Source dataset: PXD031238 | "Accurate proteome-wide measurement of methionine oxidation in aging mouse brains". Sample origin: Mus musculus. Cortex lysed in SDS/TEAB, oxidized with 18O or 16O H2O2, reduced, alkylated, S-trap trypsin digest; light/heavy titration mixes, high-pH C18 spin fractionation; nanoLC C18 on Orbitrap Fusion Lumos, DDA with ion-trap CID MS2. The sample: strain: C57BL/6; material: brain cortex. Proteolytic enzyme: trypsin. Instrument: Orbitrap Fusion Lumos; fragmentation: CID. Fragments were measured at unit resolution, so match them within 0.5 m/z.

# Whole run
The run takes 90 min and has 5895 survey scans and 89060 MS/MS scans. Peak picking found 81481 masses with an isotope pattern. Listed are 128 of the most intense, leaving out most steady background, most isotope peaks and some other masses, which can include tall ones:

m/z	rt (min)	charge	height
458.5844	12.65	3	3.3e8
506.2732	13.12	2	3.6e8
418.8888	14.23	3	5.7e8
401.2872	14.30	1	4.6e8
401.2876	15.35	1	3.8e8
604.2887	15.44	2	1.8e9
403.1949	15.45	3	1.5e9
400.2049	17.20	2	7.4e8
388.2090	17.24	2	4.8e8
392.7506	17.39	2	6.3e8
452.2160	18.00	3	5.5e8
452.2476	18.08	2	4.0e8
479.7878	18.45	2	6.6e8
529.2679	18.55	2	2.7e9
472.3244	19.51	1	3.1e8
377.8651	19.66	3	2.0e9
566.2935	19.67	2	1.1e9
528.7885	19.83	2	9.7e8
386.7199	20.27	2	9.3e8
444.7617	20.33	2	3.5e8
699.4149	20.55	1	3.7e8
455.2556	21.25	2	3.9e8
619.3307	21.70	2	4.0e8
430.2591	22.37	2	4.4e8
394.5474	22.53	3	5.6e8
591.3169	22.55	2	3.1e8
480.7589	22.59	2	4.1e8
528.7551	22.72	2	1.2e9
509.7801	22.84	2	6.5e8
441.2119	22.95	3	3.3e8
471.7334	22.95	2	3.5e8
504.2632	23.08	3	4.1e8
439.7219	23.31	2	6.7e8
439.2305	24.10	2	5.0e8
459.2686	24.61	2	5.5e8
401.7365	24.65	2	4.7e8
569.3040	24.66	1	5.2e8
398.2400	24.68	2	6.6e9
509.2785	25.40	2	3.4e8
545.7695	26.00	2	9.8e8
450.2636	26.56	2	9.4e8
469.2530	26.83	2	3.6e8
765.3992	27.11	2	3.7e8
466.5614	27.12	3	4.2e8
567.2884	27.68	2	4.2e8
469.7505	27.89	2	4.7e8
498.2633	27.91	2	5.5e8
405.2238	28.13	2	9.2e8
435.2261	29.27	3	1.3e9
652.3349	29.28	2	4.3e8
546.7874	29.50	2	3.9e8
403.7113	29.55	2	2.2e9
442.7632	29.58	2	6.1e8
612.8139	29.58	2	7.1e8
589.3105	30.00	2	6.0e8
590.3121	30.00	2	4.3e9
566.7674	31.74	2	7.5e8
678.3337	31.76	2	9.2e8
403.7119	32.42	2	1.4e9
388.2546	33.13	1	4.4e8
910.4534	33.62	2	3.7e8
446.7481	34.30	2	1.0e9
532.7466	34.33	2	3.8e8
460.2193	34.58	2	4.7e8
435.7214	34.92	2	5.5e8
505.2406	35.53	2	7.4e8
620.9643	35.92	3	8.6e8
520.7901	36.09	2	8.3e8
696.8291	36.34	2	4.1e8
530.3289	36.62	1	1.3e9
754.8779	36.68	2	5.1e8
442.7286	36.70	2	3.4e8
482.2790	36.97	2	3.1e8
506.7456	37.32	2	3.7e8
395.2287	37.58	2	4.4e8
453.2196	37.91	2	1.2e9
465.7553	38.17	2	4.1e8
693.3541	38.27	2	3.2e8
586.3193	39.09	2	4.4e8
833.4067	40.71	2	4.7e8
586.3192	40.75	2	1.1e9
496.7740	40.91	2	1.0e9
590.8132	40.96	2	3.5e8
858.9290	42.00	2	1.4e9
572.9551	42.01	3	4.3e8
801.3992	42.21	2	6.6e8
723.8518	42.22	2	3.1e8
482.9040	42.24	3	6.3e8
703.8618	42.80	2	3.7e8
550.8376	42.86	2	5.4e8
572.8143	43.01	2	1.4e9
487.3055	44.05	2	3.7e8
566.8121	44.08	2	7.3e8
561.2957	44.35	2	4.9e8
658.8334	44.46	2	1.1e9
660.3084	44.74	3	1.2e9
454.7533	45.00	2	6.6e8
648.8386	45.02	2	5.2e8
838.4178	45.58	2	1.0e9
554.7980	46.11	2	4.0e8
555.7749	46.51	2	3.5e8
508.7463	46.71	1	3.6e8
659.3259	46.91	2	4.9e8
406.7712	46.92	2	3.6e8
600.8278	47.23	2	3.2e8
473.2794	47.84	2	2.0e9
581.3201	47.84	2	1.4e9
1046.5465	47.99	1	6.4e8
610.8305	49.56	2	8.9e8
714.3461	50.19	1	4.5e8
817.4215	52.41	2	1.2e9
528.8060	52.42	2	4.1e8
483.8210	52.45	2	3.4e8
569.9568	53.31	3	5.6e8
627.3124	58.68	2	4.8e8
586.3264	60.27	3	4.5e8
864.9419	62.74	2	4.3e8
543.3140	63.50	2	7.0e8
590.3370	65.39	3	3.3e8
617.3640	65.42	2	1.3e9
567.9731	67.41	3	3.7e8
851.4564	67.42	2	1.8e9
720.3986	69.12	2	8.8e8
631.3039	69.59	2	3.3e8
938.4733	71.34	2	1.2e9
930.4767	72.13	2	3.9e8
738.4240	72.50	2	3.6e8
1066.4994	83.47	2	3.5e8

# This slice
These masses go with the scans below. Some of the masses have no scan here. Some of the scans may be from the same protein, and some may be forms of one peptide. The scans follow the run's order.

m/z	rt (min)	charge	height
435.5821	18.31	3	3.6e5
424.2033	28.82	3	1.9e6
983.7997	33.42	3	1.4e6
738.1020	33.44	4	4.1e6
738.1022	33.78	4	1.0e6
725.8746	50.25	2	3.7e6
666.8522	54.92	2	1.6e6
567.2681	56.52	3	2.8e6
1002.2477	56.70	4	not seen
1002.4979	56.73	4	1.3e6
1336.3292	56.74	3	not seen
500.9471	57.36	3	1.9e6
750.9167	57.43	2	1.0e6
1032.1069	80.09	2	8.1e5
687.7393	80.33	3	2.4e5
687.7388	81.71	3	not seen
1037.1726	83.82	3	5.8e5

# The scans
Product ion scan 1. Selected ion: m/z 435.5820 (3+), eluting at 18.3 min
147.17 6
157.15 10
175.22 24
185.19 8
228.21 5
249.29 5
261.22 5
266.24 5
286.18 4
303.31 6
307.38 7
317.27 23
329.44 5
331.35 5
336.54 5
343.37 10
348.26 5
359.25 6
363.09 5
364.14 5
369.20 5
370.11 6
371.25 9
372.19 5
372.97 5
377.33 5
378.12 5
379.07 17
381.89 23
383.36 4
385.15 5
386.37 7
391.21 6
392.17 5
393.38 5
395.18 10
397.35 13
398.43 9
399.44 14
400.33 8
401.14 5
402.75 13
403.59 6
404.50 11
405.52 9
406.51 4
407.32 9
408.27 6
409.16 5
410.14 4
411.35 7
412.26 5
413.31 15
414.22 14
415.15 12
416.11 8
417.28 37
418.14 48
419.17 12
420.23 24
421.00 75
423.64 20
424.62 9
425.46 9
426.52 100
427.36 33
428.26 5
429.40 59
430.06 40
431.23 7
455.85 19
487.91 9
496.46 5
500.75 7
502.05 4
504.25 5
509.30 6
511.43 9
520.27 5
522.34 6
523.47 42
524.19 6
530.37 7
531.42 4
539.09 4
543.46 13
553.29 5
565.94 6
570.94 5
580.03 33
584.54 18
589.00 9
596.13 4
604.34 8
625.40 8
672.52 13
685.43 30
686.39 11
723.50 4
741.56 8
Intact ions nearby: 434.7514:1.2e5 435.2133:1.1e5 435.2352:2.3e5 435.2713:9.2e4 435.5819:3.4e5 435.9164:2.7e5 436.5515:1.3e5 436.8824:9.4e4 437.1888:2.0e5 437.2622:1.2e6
Proposed peptide: HKETHEIVAIK
Probability correct: 0.99
Ion assignments:
ion	m/z
y1	147.17
b2	266.24
b5^2+	317.27
y3	331.35
b6^2+	381.89
b3	395.18
y4-NH3	413.31
y8^2+	455.85
b8^2+	487.91
b9^2+	523.47
y5	543.46
b10^2+	580.03
y10^2+	584.54
y6	672.52

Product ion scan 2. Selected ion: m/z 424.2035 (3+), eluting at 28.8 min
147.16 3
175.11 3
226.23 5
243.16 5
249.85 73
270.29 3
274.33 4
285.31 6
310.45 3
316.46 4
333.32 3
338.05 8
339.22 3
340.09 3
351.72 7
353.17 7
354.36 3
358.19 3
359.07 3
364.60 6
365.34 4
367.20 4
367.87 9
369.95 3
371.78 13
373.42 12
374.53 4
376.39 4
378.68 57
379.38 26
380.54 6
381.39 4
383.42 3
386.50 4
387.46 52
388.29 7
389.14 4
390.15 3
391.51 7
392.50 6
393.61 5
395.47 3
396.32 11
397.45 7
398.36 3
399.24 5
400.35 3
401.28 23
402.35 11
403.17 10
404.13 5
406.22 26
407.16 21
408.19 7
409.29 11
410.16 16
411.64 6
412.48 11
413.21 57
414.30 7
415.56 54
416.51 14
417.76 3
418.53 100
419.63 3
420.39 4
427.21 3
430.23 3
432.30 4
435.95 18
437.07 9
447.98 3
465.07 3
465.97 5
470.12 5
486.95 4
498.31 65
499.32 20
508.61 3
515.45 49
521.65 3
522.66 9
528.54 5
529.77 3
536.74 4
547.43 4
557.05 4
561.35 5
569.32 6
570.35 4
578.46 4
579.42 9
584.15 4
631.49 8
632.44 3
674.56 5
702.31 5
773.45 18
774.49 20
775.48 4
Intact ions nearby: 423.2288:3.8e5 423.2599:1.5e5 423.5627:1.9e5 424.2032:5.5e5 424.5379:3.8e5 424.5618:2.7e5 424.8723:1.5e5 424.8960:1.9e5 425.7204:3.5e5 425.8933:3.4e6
Proposed peptide: NTHWYAPPER
Probability correct: 0.98
Ion assignments:
ion	m/z
y1	175.11
y4^2+	249.85
b3	353.17
b6^2+	387.46
y3	401.28
prec-H2O^3+	418.53
b7^2+	435.95
y4	498.31
y4 isotope	499.32
y5	569.32
b5	702.31
b6	773.45

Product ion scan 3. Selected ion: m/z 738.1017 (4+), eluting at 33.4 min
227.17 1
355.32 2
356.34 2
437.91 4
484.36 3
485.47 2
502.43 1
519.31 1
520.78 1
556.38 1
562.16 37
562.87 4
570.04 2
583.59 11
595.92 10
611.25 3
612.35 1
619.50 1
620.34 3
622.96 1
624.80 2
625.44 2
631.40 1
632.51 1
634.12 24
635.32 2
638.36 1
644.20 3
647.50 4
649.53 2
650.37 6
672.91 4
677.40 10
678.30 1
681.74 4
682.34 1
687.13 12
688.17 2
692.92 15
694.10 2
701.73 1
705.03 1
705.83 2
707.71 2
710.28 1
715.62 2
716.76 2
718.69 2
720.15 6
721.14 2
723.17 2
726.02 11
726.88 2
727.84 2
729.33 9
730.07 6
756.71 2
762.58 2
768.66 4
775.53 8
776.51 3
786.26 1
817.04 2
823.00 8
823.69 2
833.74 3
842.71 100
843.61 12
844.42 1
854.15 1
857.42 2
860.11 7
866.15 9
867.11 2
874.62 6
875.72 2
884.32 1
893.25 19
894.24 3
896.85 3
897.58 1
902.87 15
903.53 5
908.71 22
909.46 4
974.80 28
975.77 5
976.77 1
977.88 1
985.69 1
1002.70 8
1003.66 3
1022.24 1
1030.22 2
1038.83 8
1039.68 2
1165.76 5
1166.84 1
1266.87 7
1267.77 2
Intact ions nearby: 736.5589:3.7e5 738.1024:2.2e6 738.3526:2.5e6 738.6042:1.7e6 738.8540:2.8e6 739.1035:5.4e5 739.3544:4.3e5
Proposed peptide: ILQEYQVQYTPQGDSDDGKGN(+0.98)QTVHK
Probability correct: 0.85
Runners-up: ILQEYQVQYTPQGDSDDGKGNQ(+0.98)TVHK (0.05)
The site of the modification is ambiguous.
Ion assignments (top candidate):
ion	m/z
y16^3+	562.16
b9^2+	583.59
y17^3+	595.92
b10^2+	634.12
b5	647.50
y19-H2O^3+ or y19-NH3^3+	687.13
y20^3+	726.02
y14^2+	730.07
b6	775.53
b6 isotope	776.51
y16^2+	842.71
y23^3+	866.15
b7	874.62
b7 isotope	875.72
y17^2+	893.25
y24-H2O^3+ or y24-NH3^3+	902.87
y24^3+	908.71
y18^2+	974.80
b8	1002.70
b8 isotope	1003.66
y19^2+	1038.83
b9	1165.76
b9 isotope	1166.84
b10	1266.87
b10 isotope	1267.77

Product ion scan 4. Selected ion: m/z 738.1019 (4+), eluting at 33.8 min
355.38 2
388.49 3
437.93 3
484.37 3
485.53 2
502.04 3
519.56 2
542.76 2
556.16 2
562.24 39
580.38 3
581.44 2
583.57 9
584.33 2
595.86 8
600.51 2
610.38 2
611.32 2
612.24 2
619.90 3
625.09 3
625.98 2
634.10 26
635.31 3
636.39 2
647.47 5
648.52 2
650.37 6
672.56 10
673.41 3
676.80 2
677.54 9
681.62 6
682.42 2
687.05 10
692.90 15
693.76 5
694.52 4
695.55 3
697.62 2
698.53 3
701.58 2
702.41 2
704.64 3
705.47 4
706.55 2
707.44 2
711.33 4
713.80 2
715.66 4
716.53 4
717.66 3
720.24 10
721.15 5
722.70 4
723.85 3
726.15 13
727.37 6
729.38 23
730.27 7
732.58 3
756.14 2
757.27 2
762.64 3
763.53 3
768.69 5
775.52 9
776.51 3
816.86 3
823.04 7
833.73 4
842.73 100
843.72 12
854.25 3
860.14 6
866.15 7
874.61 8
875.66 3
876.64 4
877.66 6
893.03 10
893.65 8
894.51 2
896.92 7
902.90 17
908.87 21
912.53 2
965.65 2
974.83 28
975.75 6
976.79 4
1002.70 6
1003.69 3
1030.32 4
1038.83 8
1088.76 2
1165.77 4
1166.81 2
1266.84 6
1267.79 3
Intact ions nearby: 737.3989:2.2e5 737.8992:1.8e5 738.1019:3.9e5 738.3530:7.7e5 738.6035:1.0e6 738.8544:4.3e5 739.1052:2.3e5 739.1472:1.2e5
Same precursor as scan 3 and at about the same time. The peaks in common include that scan's b5, b7, b9^2+, b10^2+, y16^2+, y16^3+, y17^2+ and y18^2+.
Proposed peptide: ILQEYQVQYTPQGDSDDGKGN(+0.98)QTVHK
Probability correct: 0.90
Runners-up: ILQEYQVQYTPQGDSDDGKGNQ(+0.98)TVHK (0.05)
The site of the modification is ambiguous.
Ion assignments (top candidate):
ion	m/z
b3	355.38
y16^3+	562.24
b9^2+	583.57
b10^2+	634.10
b5	647.47
b5 isotope	648.52
y16^2+	842.73
b7	874.61
b7 isotope	875.66
y17^2+	893.03
y18^2+	974.83

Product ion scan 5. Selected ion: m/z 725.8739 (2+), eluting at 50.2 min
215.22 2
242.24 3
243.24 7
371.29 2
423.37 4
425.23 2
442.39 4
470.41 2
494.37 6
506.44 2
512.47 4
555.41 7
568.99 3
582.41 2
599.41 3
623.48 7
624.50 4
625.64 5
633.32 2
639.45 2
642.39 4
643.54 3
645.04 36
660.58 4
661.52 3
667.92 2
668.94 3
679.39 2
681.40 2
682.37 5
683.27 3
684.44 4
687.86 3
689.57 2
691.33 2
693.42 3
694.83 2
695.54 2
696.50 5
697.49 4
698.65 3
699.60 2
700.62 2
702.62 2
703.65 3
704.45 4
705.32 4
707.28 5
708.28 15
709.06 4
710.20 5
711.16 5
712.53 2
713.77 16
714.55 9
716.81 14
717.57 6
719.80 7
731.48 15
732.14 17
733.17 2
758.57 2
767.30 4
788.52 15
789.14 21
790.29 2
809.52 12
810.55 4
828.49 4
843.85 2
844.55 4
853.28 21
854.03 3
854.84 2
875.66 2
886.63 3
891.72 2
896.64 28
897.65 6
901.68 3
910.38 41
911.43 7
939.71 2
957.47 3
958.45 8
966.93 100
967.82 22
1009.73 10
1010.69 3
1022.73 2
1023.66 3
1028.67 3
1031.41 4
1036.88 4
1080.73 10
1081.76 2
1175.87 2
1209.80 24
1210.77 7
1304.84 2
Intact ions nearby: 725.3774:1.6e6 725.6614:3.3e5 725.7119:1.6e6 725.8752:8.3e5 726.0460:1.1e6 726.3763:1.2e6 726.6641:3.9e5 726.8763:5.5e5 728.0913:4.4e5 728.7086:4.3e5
Proposed peptide: LQEALSSVEAFEK
Probability correct: 0.99
Ion assignments:
ion	m/z
b2	242.24
b3	371.29
y3	423.37
b4	442.39
y4	494.37
b5	555.41
y5	623.48
y6-H2O	704.45
b7-NH3	712.53
prec-H2O^2+	716.81
y7	809.52
y8	896.64
y8 isotope	897.65
b9-H2O	939.71
y9	1009.73
b10	1028.67
y10	1080.73
y10 isotope	1081.76
b11	1175.87
y11	1209.80
y11 isotope	1210.77
b12	1304.84

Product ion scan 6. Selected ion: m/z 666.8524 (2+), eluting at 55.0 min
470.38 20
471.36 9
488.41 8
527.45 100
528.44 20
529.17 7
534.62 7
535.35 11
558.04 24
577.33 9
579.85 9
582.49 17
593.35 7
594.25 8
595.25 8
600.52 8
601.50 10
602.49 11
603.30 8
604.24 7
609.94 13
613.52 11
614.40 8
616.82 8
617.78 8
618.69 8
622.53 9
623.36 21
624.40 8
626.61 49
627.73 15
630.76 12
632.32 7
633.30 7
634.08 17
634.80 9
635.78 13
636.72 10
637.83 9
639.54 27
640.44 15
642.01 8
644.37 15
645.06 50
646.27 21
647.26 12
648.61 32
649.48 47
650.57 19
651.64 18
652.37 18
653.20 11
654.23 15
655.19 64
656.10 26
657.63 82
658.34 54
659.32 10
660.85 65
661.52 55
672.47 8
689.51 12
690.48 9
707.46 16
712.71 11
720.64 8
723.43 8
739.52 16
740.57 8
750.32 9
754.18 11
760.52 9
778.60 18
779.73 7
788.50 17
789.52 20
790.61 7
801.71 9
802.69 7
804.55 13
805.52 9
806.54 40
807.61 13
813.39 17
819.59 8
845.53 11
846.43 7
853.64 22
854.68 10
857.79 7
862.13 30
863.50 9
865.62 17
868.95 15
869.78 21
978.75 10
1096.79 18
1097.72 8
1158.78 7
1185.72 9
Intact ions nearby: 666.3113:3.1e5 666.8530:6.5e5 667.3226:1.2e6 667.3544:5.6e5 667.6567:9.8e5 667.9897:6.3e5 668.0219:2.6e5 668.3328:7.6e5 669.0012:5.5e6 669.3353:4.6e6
Proposed peptide: SM(+15.99)GWNLVGPVVR picked at isotope +2
Probability correct: 0.55
Runners-up: something unlisted (0.45)
Ion assignments:
ion	m/z
y4	470.38
y5	527.45
y5 isotope	528.44
y6	626.61
y6 isotope	627.73
y7	739.52
y7 isotope	740.57
b7	804.55
y8	853.64
y8 isotope	854.68
y10	1096.79
y10 isotope	1097.72

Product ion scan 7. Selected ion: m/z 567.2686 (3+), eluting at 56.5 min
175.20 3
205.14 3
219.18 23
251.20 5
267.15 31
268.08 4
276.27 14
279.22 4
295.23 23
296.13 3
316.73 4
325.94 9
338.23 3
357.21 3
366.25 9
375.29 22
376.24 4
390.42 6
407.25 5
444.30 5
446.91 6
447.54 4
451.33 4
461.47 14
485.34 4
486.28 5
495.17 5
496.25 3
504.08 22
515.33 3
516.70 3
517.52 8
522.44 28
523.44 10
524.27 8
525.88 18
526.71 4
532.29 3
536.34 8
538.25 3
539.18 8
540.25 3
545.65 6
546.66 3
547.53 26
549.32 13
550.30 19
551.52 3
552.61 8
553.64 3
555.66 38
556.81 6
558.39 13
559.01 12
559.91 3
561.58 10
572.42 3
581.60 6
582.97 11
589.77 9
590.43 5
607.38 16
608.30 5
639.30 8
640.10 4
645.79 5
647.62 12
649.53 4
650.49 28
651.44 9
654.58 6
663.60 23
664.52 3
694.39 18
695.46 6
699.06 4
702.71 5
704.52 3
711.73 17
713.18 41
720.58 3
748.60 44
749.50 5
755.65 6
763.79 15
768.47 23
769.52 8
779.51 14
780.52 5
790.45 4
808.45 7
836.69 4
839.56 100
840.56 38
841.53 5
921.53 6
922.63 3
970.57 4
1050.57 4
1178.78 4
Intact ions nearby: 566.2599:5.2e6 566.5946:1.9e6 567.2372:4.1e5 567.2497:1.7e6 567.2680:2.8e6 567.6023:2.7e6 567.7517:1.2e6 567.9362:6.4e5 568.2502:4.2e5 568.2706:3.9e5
Proposed peptide: DYQEASNLEQFVTR
Probability correct: 0.99
Ion assignments:
ion	m/z
y1	175.20
a2	251.20
y2	276.27
b2	279.22
y5^2+	325.94
y3	375.29
y3 isotope	376.24
b3	407.25
y7^2+	446.91
b8^2+	461.47
y8^2+	504.08
y4	522.44
y4 isotope	523.44
b9^2+	525.88
b4	536.34
y9^2+	547.53
prec-H2O^3+	561.58
y10^2+	582.97
b10^2+	589.77
b5	607.38
b5 isotope	608.30
y11^2+	647.62
y5	650.49
y5 isotope	651.44
b11^2+	663.60
b6	694.39
b6 isotope	695.46
y12^2+	711.73
b12^2+	713.18
b13^2+	763.79
y6	779.51
y6 isotope	780.52
b7-H2O	790.45
b7	808.45
b8	921.53
b8 isotope	922.63
b9	1050.57

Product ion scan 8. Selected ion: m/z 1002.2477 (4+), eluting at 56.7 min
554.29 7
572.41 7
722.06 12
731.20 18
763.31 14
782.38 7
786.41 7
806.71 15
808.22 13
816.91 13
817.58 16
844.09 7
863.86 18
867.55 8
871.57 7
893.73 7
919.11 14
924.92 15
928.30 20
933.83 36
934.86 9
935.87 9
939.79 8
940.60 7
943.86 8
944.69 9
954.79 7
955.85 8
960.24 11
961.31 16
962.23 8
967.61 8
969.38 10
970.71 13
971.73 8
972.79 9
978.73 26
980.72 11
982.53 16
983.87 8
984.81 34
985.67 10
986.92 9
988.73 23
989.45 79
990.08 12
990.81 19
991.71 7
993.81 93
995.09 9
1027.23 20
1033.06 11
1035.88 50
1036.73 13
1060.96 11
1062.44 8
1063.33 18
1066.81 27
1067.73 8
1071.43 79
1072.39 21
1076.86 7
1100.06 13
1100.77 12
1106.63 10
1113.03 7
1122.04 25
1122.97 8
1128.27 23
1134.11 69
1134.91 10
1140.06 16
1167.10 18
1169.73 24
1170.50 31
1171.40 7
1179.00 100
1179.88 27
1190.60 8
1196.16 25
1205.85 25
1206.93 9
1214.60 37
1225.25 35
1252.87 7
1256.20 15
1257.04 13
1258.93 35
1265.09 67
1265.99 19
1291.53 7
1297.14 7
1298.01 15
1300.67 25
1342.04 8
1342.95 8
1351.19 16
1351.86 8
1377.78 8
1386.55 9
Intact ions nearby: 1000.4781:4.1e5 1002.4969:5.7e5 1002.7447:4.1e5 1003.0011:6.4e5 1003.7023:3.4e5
Proposed peptide: TNTSSVTTTITQATATANTANTENSPQALHNSQFLLTR
Probability correct: 0.90
Ion assignments:
ion	m/z
b6-H2O	572.41
b19^2+	933.83
y8 or y17^2+	978.73
b10-NH3	989.45
y19^2+	1071.43
y21^2+	1179.00
y22^2+	1214.60
y23^2+	1265.09

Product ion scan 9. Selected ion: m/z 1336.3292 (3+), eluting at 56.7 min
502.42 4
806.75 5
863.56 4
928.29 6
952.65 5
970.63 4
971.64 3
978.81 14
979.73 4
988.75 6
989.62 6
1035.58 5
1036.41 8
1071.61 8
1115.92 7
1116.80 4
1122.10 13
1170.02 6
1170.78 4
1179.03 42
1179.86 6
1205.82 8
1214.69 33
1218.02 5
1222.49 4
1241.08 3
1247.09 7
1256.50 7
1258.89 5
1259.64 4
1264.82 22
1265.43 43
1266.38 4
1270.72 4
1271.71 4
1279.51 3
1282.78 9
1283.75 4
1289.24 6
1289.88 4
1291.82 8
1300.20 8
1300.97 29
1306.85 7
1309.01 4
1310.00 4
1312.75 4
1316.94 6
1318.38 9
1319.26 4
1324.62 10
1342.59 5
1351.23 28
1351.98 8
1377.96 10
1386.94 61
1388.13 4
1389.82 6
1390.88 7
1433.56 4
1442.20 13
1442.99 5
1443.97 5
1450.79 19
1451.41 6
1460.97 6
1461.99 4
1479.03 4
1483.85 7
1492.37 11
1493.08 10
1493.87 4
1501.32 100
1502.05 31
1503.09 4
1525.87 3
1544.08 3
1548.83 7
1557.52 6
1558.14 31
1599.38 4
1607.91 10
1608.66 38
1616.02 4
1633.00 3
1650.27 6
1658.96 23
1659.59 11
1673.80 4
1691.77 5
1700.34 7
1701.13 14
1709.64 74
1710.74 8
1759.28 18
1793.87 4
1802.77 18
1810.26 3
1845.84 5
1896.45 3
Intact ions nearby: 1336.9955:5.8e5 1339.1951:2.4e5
Against scan 8, the neutral mass is about 1.00 Da heavier. Recurring here: that scan's y19^2+, y21^2+, y22^2+ and y23^2+.
Proposed peptide: TNTSSVTTTITQATATANTANTENSPQALHN(+0.98)SQFLLTR
Probability correct: 0.50
Runners-up: TNTSSVTTTITQATATANTANTENSPQALHNSQ(+0.98)FLLTR (0.10); TNTSSVTTTITQATATANTAN(+0.98)TENSPQALHNSQFLLTR (0.10); TNTSSVTTTITQATATANTANTENSPQ(+0.98)ALHNSQFLLTR (0.10); something unlisted (0.20)
The site of the modification is ambiguous.
Ion assignments (top candidate):
ion	m/z
y4	502.42
y18^2+	1036.41
y19^2+	1071.61
y20^2+	1122.10
y21^2+	1179.03
y22^2+	1214.69
y23^2+	1265.43
y11-H2O	1282.78
y24-H2O^2+	1291.82
y24^2+	1300.97
y25^2+	1351.23
y26-H2O^2+	1377.96
y26^2+	1386.94
y27-NH3^2+ or y27-H2O^2+	1442.20
y27^2+ or a15	1450.79
y28-H2O^2+	1492.37
y28^2+	1501.32
y13	1525.87
y29^2+	1558.14
y30^2+	1608.66
y31^2+	1658.96
y32^2+	1709.64
y33^2+	1759.28
y34^2+	1802.77
y36^2+	1896.45

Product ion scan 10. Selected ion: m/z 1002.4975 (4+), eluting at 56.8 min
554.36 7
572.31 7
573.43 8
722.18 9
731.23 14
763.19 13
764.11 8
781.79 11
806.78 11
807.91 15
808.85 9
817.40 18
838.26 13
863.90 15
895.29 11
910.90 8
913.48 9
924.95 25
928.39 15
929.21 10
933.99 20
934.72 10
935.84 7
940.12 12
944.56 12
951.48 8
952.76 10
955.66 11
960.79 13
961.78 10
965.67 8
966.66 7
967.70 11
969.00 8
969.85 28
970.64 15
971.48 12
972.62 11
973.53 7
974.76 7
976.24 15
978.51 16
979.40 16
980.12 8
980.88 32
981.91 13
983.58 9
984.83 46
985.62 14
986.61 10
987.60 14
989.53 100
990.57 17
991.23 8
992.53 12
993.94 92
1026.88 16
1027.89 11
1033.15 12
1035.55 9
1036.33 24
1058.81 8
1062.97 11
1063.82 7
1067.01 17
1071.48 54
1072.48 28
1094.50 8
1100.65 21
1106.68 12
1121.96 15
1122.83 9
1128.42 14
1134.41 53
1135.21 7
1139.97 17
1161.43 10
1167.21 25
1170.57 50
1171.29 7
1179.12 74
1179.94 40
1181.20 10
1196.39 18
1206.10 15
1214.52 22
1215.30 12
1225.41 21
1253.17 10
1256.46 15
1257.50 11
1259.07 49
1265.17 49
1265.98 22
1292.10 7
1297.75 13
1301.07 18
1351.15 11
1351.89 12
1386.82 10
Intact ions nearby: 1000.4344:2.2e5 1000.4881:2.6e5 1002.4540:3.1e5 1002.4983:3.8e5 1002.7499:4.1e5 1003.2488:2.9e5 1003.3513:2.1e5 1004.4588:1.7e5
Proposed peptide: TNTSSVTTTITQATATANTANTEN(+0.98)SPQALHNSQFLLTR
Probability correct: 0.35
Runners-up: TNTSSVTTTITQATATANTANTENSPQALHN(+0.98)SQFLLTR (0.20); TNTSSVTTTITQATATANTANTENSPQ(+0.98)ALHNSQFLLTR (0.15); TNTSSVTTTITQATATANTANTENSPQALHNSQ(+0.98)FLLTR (0.05); something unlisted (0.25)
The site of the modification is ambiguous.
Ion assignments (top candidate):
ion	m/z
b6-H2O	572.31
b20^2+	969.00
y8	978.51
b10-NH3	989.53
b10-NH3 isotope	990.57
y19^2+	1071.48
y20^2+	1121.96
y21^2+	1179.12
y22^2+	1214.52
y23^2+	1265.17
y25^2+	1351.15
y26^2+	1386.82

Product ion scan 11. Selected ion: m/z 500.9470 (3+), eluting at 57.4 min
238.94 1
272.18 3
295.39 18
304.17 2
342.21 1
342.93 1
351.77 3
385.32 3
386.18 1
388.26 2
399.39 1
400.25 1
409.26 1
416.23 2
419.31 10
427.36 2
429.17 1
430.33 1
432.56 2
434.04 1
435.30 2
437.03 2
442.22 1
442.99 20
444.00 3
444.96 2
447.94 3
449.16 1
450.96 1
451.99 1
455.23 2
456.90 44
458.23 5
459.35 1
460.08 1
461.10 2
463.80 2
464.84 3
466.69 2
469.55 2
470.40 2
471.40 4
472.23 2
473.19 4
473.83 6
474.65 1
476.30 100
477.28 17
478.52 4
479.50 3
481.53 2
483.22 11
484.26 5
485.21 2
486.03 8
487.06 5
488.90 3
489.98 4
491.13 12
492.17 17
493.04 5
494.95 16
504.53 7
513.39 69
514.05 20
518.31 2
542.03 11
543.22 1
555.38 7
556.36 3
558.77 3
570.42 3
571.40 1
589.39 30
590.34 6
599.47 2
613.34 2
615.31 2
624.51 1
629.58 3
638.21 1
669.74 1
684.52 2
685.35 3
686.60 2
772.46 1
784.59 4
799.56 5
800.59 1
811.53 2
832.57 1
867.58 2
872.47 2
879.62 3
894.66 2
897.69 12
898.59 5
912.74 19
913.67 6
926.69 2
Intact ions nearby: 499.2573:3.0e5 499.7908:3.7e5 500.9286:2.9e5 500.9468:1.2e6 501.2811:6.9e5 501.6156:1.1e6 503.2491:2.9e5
Proposed peptide: KTLLVEDILGDER
Probability correct: 0.99
Ion assignments:
ion	m/z
y5^2+	295.39
y2	304.17
y6^2+	351.77
y3	419.31
b8^2+	456.90
y8^2+	473.83
y4	476.30
y4 isotope	477.28
prec-H2O^3+	494.95
b9^2+	513.39
b10^2+	542.03
b5	555.38
b5 isotope	556.36
y5	589.39
y5 isotope	590.34
b6	684.52
b7	799.56
b7 isotope	800.59
b8	912.74
b8 isotope	913.67

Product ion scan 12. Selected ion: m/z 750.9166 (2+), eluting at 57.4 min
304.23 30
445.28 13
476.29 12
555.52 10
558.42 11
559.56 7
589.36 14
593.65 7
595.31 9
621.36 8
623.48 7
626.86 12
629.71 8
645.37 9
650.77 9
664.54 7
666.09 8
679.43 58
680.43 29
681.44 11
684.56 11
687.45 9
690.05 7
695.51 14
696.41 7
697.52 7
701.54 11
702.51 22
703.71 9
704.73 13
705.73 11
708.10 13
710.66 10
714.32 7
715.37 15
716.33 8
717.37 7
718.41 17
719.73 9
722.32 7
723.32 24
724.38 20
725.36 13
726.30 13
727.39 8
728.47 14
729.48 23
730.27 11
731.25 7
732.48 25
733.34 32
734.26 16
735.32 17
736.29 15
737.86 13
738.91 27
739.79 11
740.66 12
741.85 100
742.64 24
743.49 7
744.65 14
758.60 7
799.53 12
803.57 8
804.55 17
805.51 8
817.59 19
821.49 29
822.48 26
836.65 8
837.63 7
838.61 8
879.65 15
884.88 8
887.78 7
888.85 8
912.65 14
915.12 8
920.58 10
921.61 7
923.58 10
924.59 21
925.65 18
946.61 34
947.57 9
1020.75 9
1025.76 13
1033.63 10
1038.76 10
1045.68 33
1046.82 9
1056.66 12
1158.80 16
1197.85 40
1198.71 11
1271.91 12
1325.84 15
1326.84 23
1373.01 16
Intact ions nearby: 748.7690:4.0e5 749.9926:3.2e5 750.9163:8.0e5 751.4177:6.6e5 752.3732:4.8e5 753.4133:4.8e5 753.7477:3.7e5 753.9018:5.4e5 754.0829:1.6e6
The same neutral mass as scan 11, in a different charge state and at about the same time. Shared peaks include scan 11's b5, b6, b8, y2, y4 and y5.
Proposed peptide: KTLLVEDILGDER
Probability correct: 0.99
Ion assignments:
ion	m/z
y2	304.23
y4	476.29
b5	555.52
y5	589.36
b6	684.56
y6	702.51
prec-H2O^2+	741.85
b7 or y7-H2O	799.53
y7	817.59
b8	912.65
y8	946.61
y8 isotope	947.57
b9	1025.76
y9	1045.68
y9 isotope	1046.82
y10	1158.80
b11	1197.85
b11 isotope	1198.71
y11	1271.91
b12	1326.84
y12	1373.01

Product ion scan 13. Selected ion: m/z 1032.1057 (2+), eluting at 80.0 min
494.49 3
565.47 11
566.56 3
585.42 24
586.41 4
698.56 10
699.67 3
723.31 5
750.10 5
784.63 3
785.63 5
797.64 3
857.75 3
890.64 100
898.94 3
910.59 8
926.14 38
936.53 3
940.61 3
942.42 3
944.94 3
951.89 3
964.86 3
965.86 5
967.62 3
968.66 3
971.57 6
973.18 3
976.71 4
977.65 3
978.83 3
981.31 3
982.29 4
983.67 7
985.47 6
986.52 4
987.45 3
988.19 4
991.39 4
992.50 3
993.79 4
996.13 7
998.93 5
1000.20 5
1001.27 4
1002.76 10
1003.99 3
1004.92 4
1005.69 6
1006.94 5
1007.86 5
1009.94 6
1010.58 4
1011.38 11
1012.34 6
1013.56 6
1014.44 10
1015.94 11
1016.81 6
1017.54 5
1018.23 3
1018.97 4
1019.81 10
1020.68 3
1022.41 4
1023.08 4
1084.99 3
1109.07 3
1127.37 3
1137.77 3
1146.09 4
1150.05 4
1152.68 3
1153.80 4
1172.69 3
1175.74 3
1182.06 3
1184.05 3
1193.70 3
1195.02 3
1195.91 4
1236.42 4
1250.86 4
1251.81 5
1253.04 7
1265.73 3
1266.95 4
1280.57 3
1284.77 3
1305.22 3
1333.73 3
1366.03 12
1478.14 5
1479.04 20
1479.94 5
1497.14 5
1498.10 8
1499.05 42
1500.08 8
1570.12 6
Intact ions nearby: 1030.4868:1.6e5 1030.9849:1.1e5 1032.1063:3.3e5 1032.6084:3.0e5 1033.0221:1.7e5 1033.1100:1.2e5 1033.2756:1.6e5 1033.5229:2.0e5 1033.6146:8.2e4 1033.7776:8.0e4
Proposed peptide: LVAPLAPDM(+15.99)QVLVIPLLDK picked at isotope +2
Probability correct: 0.40
Runners-up: TTIRLLESLIRLAEAHAR (0.05); something unlisted (0.55)
Different peptides fit this precursor.
Ion assignments (top candidate):
ion	m/z
b5	494.49
b6	565.47
b6 isotope	566.56
y5	585.42
y5 isotope	586.41
y6	698.56
y6 isotope	699.67
y7	797.64
y8	910.59
y10	1137.77
y11	1284.77
y13-H2O	1479.04

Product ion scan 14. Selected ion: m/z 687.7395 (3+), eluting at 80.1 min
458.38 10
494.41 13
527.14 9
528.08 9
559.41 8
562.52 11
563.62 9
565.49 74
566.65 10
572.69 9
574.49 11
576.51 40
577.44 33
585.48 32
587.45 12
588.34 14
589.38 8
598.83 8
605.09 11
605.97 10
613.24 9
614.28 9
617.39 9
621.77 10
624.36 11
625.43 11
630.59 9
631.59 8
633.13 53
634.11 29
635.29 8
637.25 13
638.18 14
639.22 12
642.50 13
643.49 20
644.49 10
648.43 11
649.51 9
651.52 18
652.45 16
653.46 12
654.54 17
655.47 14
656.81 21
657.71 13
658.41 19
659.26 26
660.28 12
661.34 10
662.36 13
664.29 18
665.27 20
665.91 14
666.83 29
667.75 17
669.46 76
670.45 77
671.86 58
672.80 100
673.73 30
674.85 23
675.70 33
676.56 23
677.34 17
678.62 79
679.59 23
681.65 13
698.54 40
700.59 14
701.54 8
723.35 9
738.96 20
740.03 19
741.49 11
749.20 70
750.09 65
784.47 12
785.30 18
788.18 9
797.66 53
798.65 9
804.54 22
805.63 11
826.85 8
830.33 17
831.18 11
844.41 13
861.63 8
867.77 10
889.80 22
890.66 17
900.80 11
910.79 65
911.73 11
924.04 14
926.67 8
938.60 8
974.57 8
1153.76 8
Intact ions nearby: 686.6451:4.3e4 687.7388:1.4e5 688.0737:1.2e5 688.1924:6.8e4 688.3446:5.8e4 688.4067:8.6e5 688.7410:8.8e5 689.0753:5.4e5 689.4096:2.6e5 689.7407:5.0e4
Proposed peptide: LVAPLAPDM(+15.99)QVLVIPLLDK
Probability correct: 0.99
Ion assignments:
ion	m/z
b5	494.41
b6	565.49
b6 isotope	566.65
b11^2+	576.51
y5	585.48
b12^2+	633.13
y6	698.54
y12^2+	700.59
y13^2+	749.20
y7	797.66
y7 isotope	798.65
y16^2+	889.80
b17^2+	900.80
y8	910.79
y8 isotope	911.73
y18^2+	974.57

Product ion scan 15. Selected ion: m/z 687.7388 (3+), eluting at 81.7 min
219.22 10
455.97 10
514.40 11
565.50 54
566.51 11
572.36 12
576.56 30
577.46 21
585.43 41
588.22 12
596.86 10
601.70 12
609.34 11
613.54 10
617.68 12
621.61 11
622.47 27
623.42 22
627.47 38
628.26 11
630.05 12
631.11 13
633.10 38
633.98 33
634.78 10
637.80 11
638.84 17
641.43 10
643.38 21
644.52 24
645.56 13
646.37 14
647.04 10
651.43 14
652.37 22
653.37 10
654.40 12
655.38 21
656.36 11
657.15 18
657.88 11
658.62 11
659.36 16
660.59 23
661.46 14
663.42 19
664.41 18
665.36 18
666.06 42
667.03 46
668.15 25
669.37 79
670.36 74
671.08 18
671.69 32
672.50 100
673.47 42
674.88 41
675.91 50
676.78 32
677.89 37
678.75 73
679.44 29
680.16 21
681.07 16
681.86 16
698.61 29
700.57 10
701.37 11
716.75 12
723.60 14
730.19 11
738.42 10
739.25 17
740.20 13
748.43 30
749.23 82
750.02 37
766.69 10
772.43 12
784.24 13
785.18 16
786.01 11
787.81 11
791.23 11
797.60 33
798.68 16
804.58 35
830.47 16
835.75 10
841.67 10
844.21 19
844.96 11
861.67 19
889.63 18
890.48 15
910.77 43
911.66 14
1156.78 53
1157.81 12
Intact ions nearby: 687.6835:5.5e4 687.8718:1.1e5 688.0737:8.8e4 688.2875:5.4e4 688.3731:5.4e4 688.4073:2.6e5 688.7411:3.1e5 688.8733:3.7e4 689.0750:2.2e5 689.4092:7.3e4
The same precursor as scan 14, but 2 min later. Shared peaks include scan 14's b12^2+, y5, y6, y7, y8, y12^2+, y13^2+ and y16^2+.
Proposed peptide: LVAPLAPDM(+15.99)QVLVIPLLDK
Probability correct: 0.90
Ion assignments:
ion	m/z
b6	565.50
b6 isotope	566.51
b11^2+	576.56
y5	585.43
b12^2+	633.10
b7-H2O	644.52
b7-H2O isotope	645.56
y6	698.61
y12^2+	700.57
b14^2+	739.25
y13^2+	749.23
b15^2+	787.81
y7	797.60
y7 isotope	798.68
b16^2+	844.21
y16^2+	889.63
y8	910.77
y8 isotope	911.66

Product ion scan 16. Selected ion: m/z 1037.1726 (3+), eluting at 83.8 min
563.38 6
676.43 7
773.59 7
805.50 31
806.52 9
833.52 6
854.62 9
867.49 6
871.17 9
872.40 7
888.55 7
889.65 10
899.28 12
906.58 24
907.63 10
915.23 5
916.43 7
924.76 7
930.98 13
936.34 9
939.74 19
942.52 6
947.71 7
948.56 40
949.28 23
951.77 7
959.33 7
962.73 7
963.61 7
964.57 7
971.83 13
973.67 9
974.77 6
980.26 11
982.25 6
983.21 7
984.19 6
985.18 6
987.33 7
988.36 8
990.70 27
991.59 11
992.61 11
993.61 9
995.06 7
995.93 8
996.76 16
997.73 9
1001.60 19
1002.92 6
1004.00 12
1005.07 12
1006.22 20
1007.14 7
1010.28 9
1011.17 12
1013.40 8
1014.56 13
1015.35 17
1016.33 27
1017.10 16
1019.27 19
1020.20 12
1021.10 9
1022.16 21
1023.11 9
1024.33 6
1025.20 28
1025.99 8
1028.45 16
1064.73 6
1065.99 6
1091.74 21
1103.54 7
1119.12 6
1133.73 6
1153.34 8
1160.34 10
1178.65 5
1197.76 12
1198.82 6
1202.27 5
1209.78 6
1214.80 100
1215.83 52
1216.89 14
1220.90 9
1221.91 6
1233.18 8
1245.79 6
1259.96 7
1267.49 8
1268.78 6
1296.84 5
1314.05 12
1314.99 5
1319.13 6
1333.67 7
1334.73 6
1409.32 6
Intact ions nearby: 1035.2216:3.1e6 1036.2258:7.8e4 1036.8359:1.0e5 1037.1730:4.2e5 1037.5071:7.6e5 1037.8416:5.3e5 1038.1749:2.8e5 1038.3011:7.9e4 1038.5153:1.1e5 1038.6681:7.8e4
Proposed peptide: SNVDFLETPELTSTM(+15.99)LVPASWWILNNN picked at isotope +2
Probability correct: 0.60
Runners-up: something unlisted (0.40)
Ion assignments:
ion	m/z
b5	563.38
b6	676.43
y6	773.59
b7	805.50
b7 isotope	806.52
b8-H2O	888.55
b8	906.58
b8 isotope	907.63
y10-NH3	1197.76
y10-NH3 isotope	1198.82
y10	1214.80
y10 isotope	1215.83
b11	1245.79

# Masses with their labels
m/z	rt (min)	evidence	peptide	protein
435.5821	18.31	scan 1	HKETHEIVAIK	Cdkl5
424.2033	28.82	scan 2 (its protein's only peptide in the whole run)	NTHWYAPPER	Cldnd1 (rests on one peptide)
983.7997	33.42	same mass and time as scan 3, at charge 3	ILQEYQVQYTPQGDSDDGKGN(+0.98)QTVHK (site uncertain)	Gls
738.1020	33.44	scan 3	ILQEYQVQYTPQGDSDDGKGN(+0.98)QTVHK (site uncertain)	Gls
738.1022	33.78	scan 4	ILQEYQVQYTPQGDSDDGKGN(+0.98)QTVHK (site uncertain)	Gls
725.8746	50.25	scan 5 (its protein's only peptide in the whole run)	LQEALSSVEAFEK	Trappc10 (rests on one peptide)
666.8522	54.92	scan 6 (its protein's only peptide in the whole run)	SM(+15.99)GWNLVGPVVR picked at isotope +2 (uncertain)	Glmn, if the peptide is right (rests on one peptide)
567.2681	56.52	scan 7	DYQEASNLEQFVTR	Necab1
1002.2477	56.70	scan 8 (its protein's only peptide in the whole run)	TNTSSVTTTITQATATANTANTENSPQALHNSQFLLTR	Kcmf1 (rests on one peptide)
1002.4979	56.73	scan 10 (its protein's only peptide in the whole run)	TNTSSVTTTITQATATANTANTEN(+0.98)SPQALHNSQFLLTR (only a guess)	Kcmf1, if the peptide is right (rests on one peptide)
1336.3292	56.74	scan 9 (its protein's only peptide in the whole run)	TNTSSVTTTITQATATANTANTENSPQALHN(+0.98)SQFLLTR (site uncertain)	Kcmf1 (rests on one peptide)
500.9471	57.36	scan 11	KTLLVEDILGDER	Pde10a
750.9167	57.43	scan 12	KTLLVEDILGDER	Pde10a
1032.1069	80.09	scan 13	LVAPLAPDM(+15.99)QVLVIPLLDK picked at isotope +2 (only a guess)	Pde2a, if the peptide is right
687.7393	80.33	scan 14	LVAPLAPDM(+15.99)QVLVIPLLDK	Pde2a
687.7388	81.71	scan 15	LVAPLAPDM(+15.99)QVLVIPLLDK	Pde2a
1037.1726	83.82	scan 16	SNVDFLETPELTSTM(+15.99)LVPASWWILNNN picked at isotope +2 (uncertain)	Necab1, if the peptide is right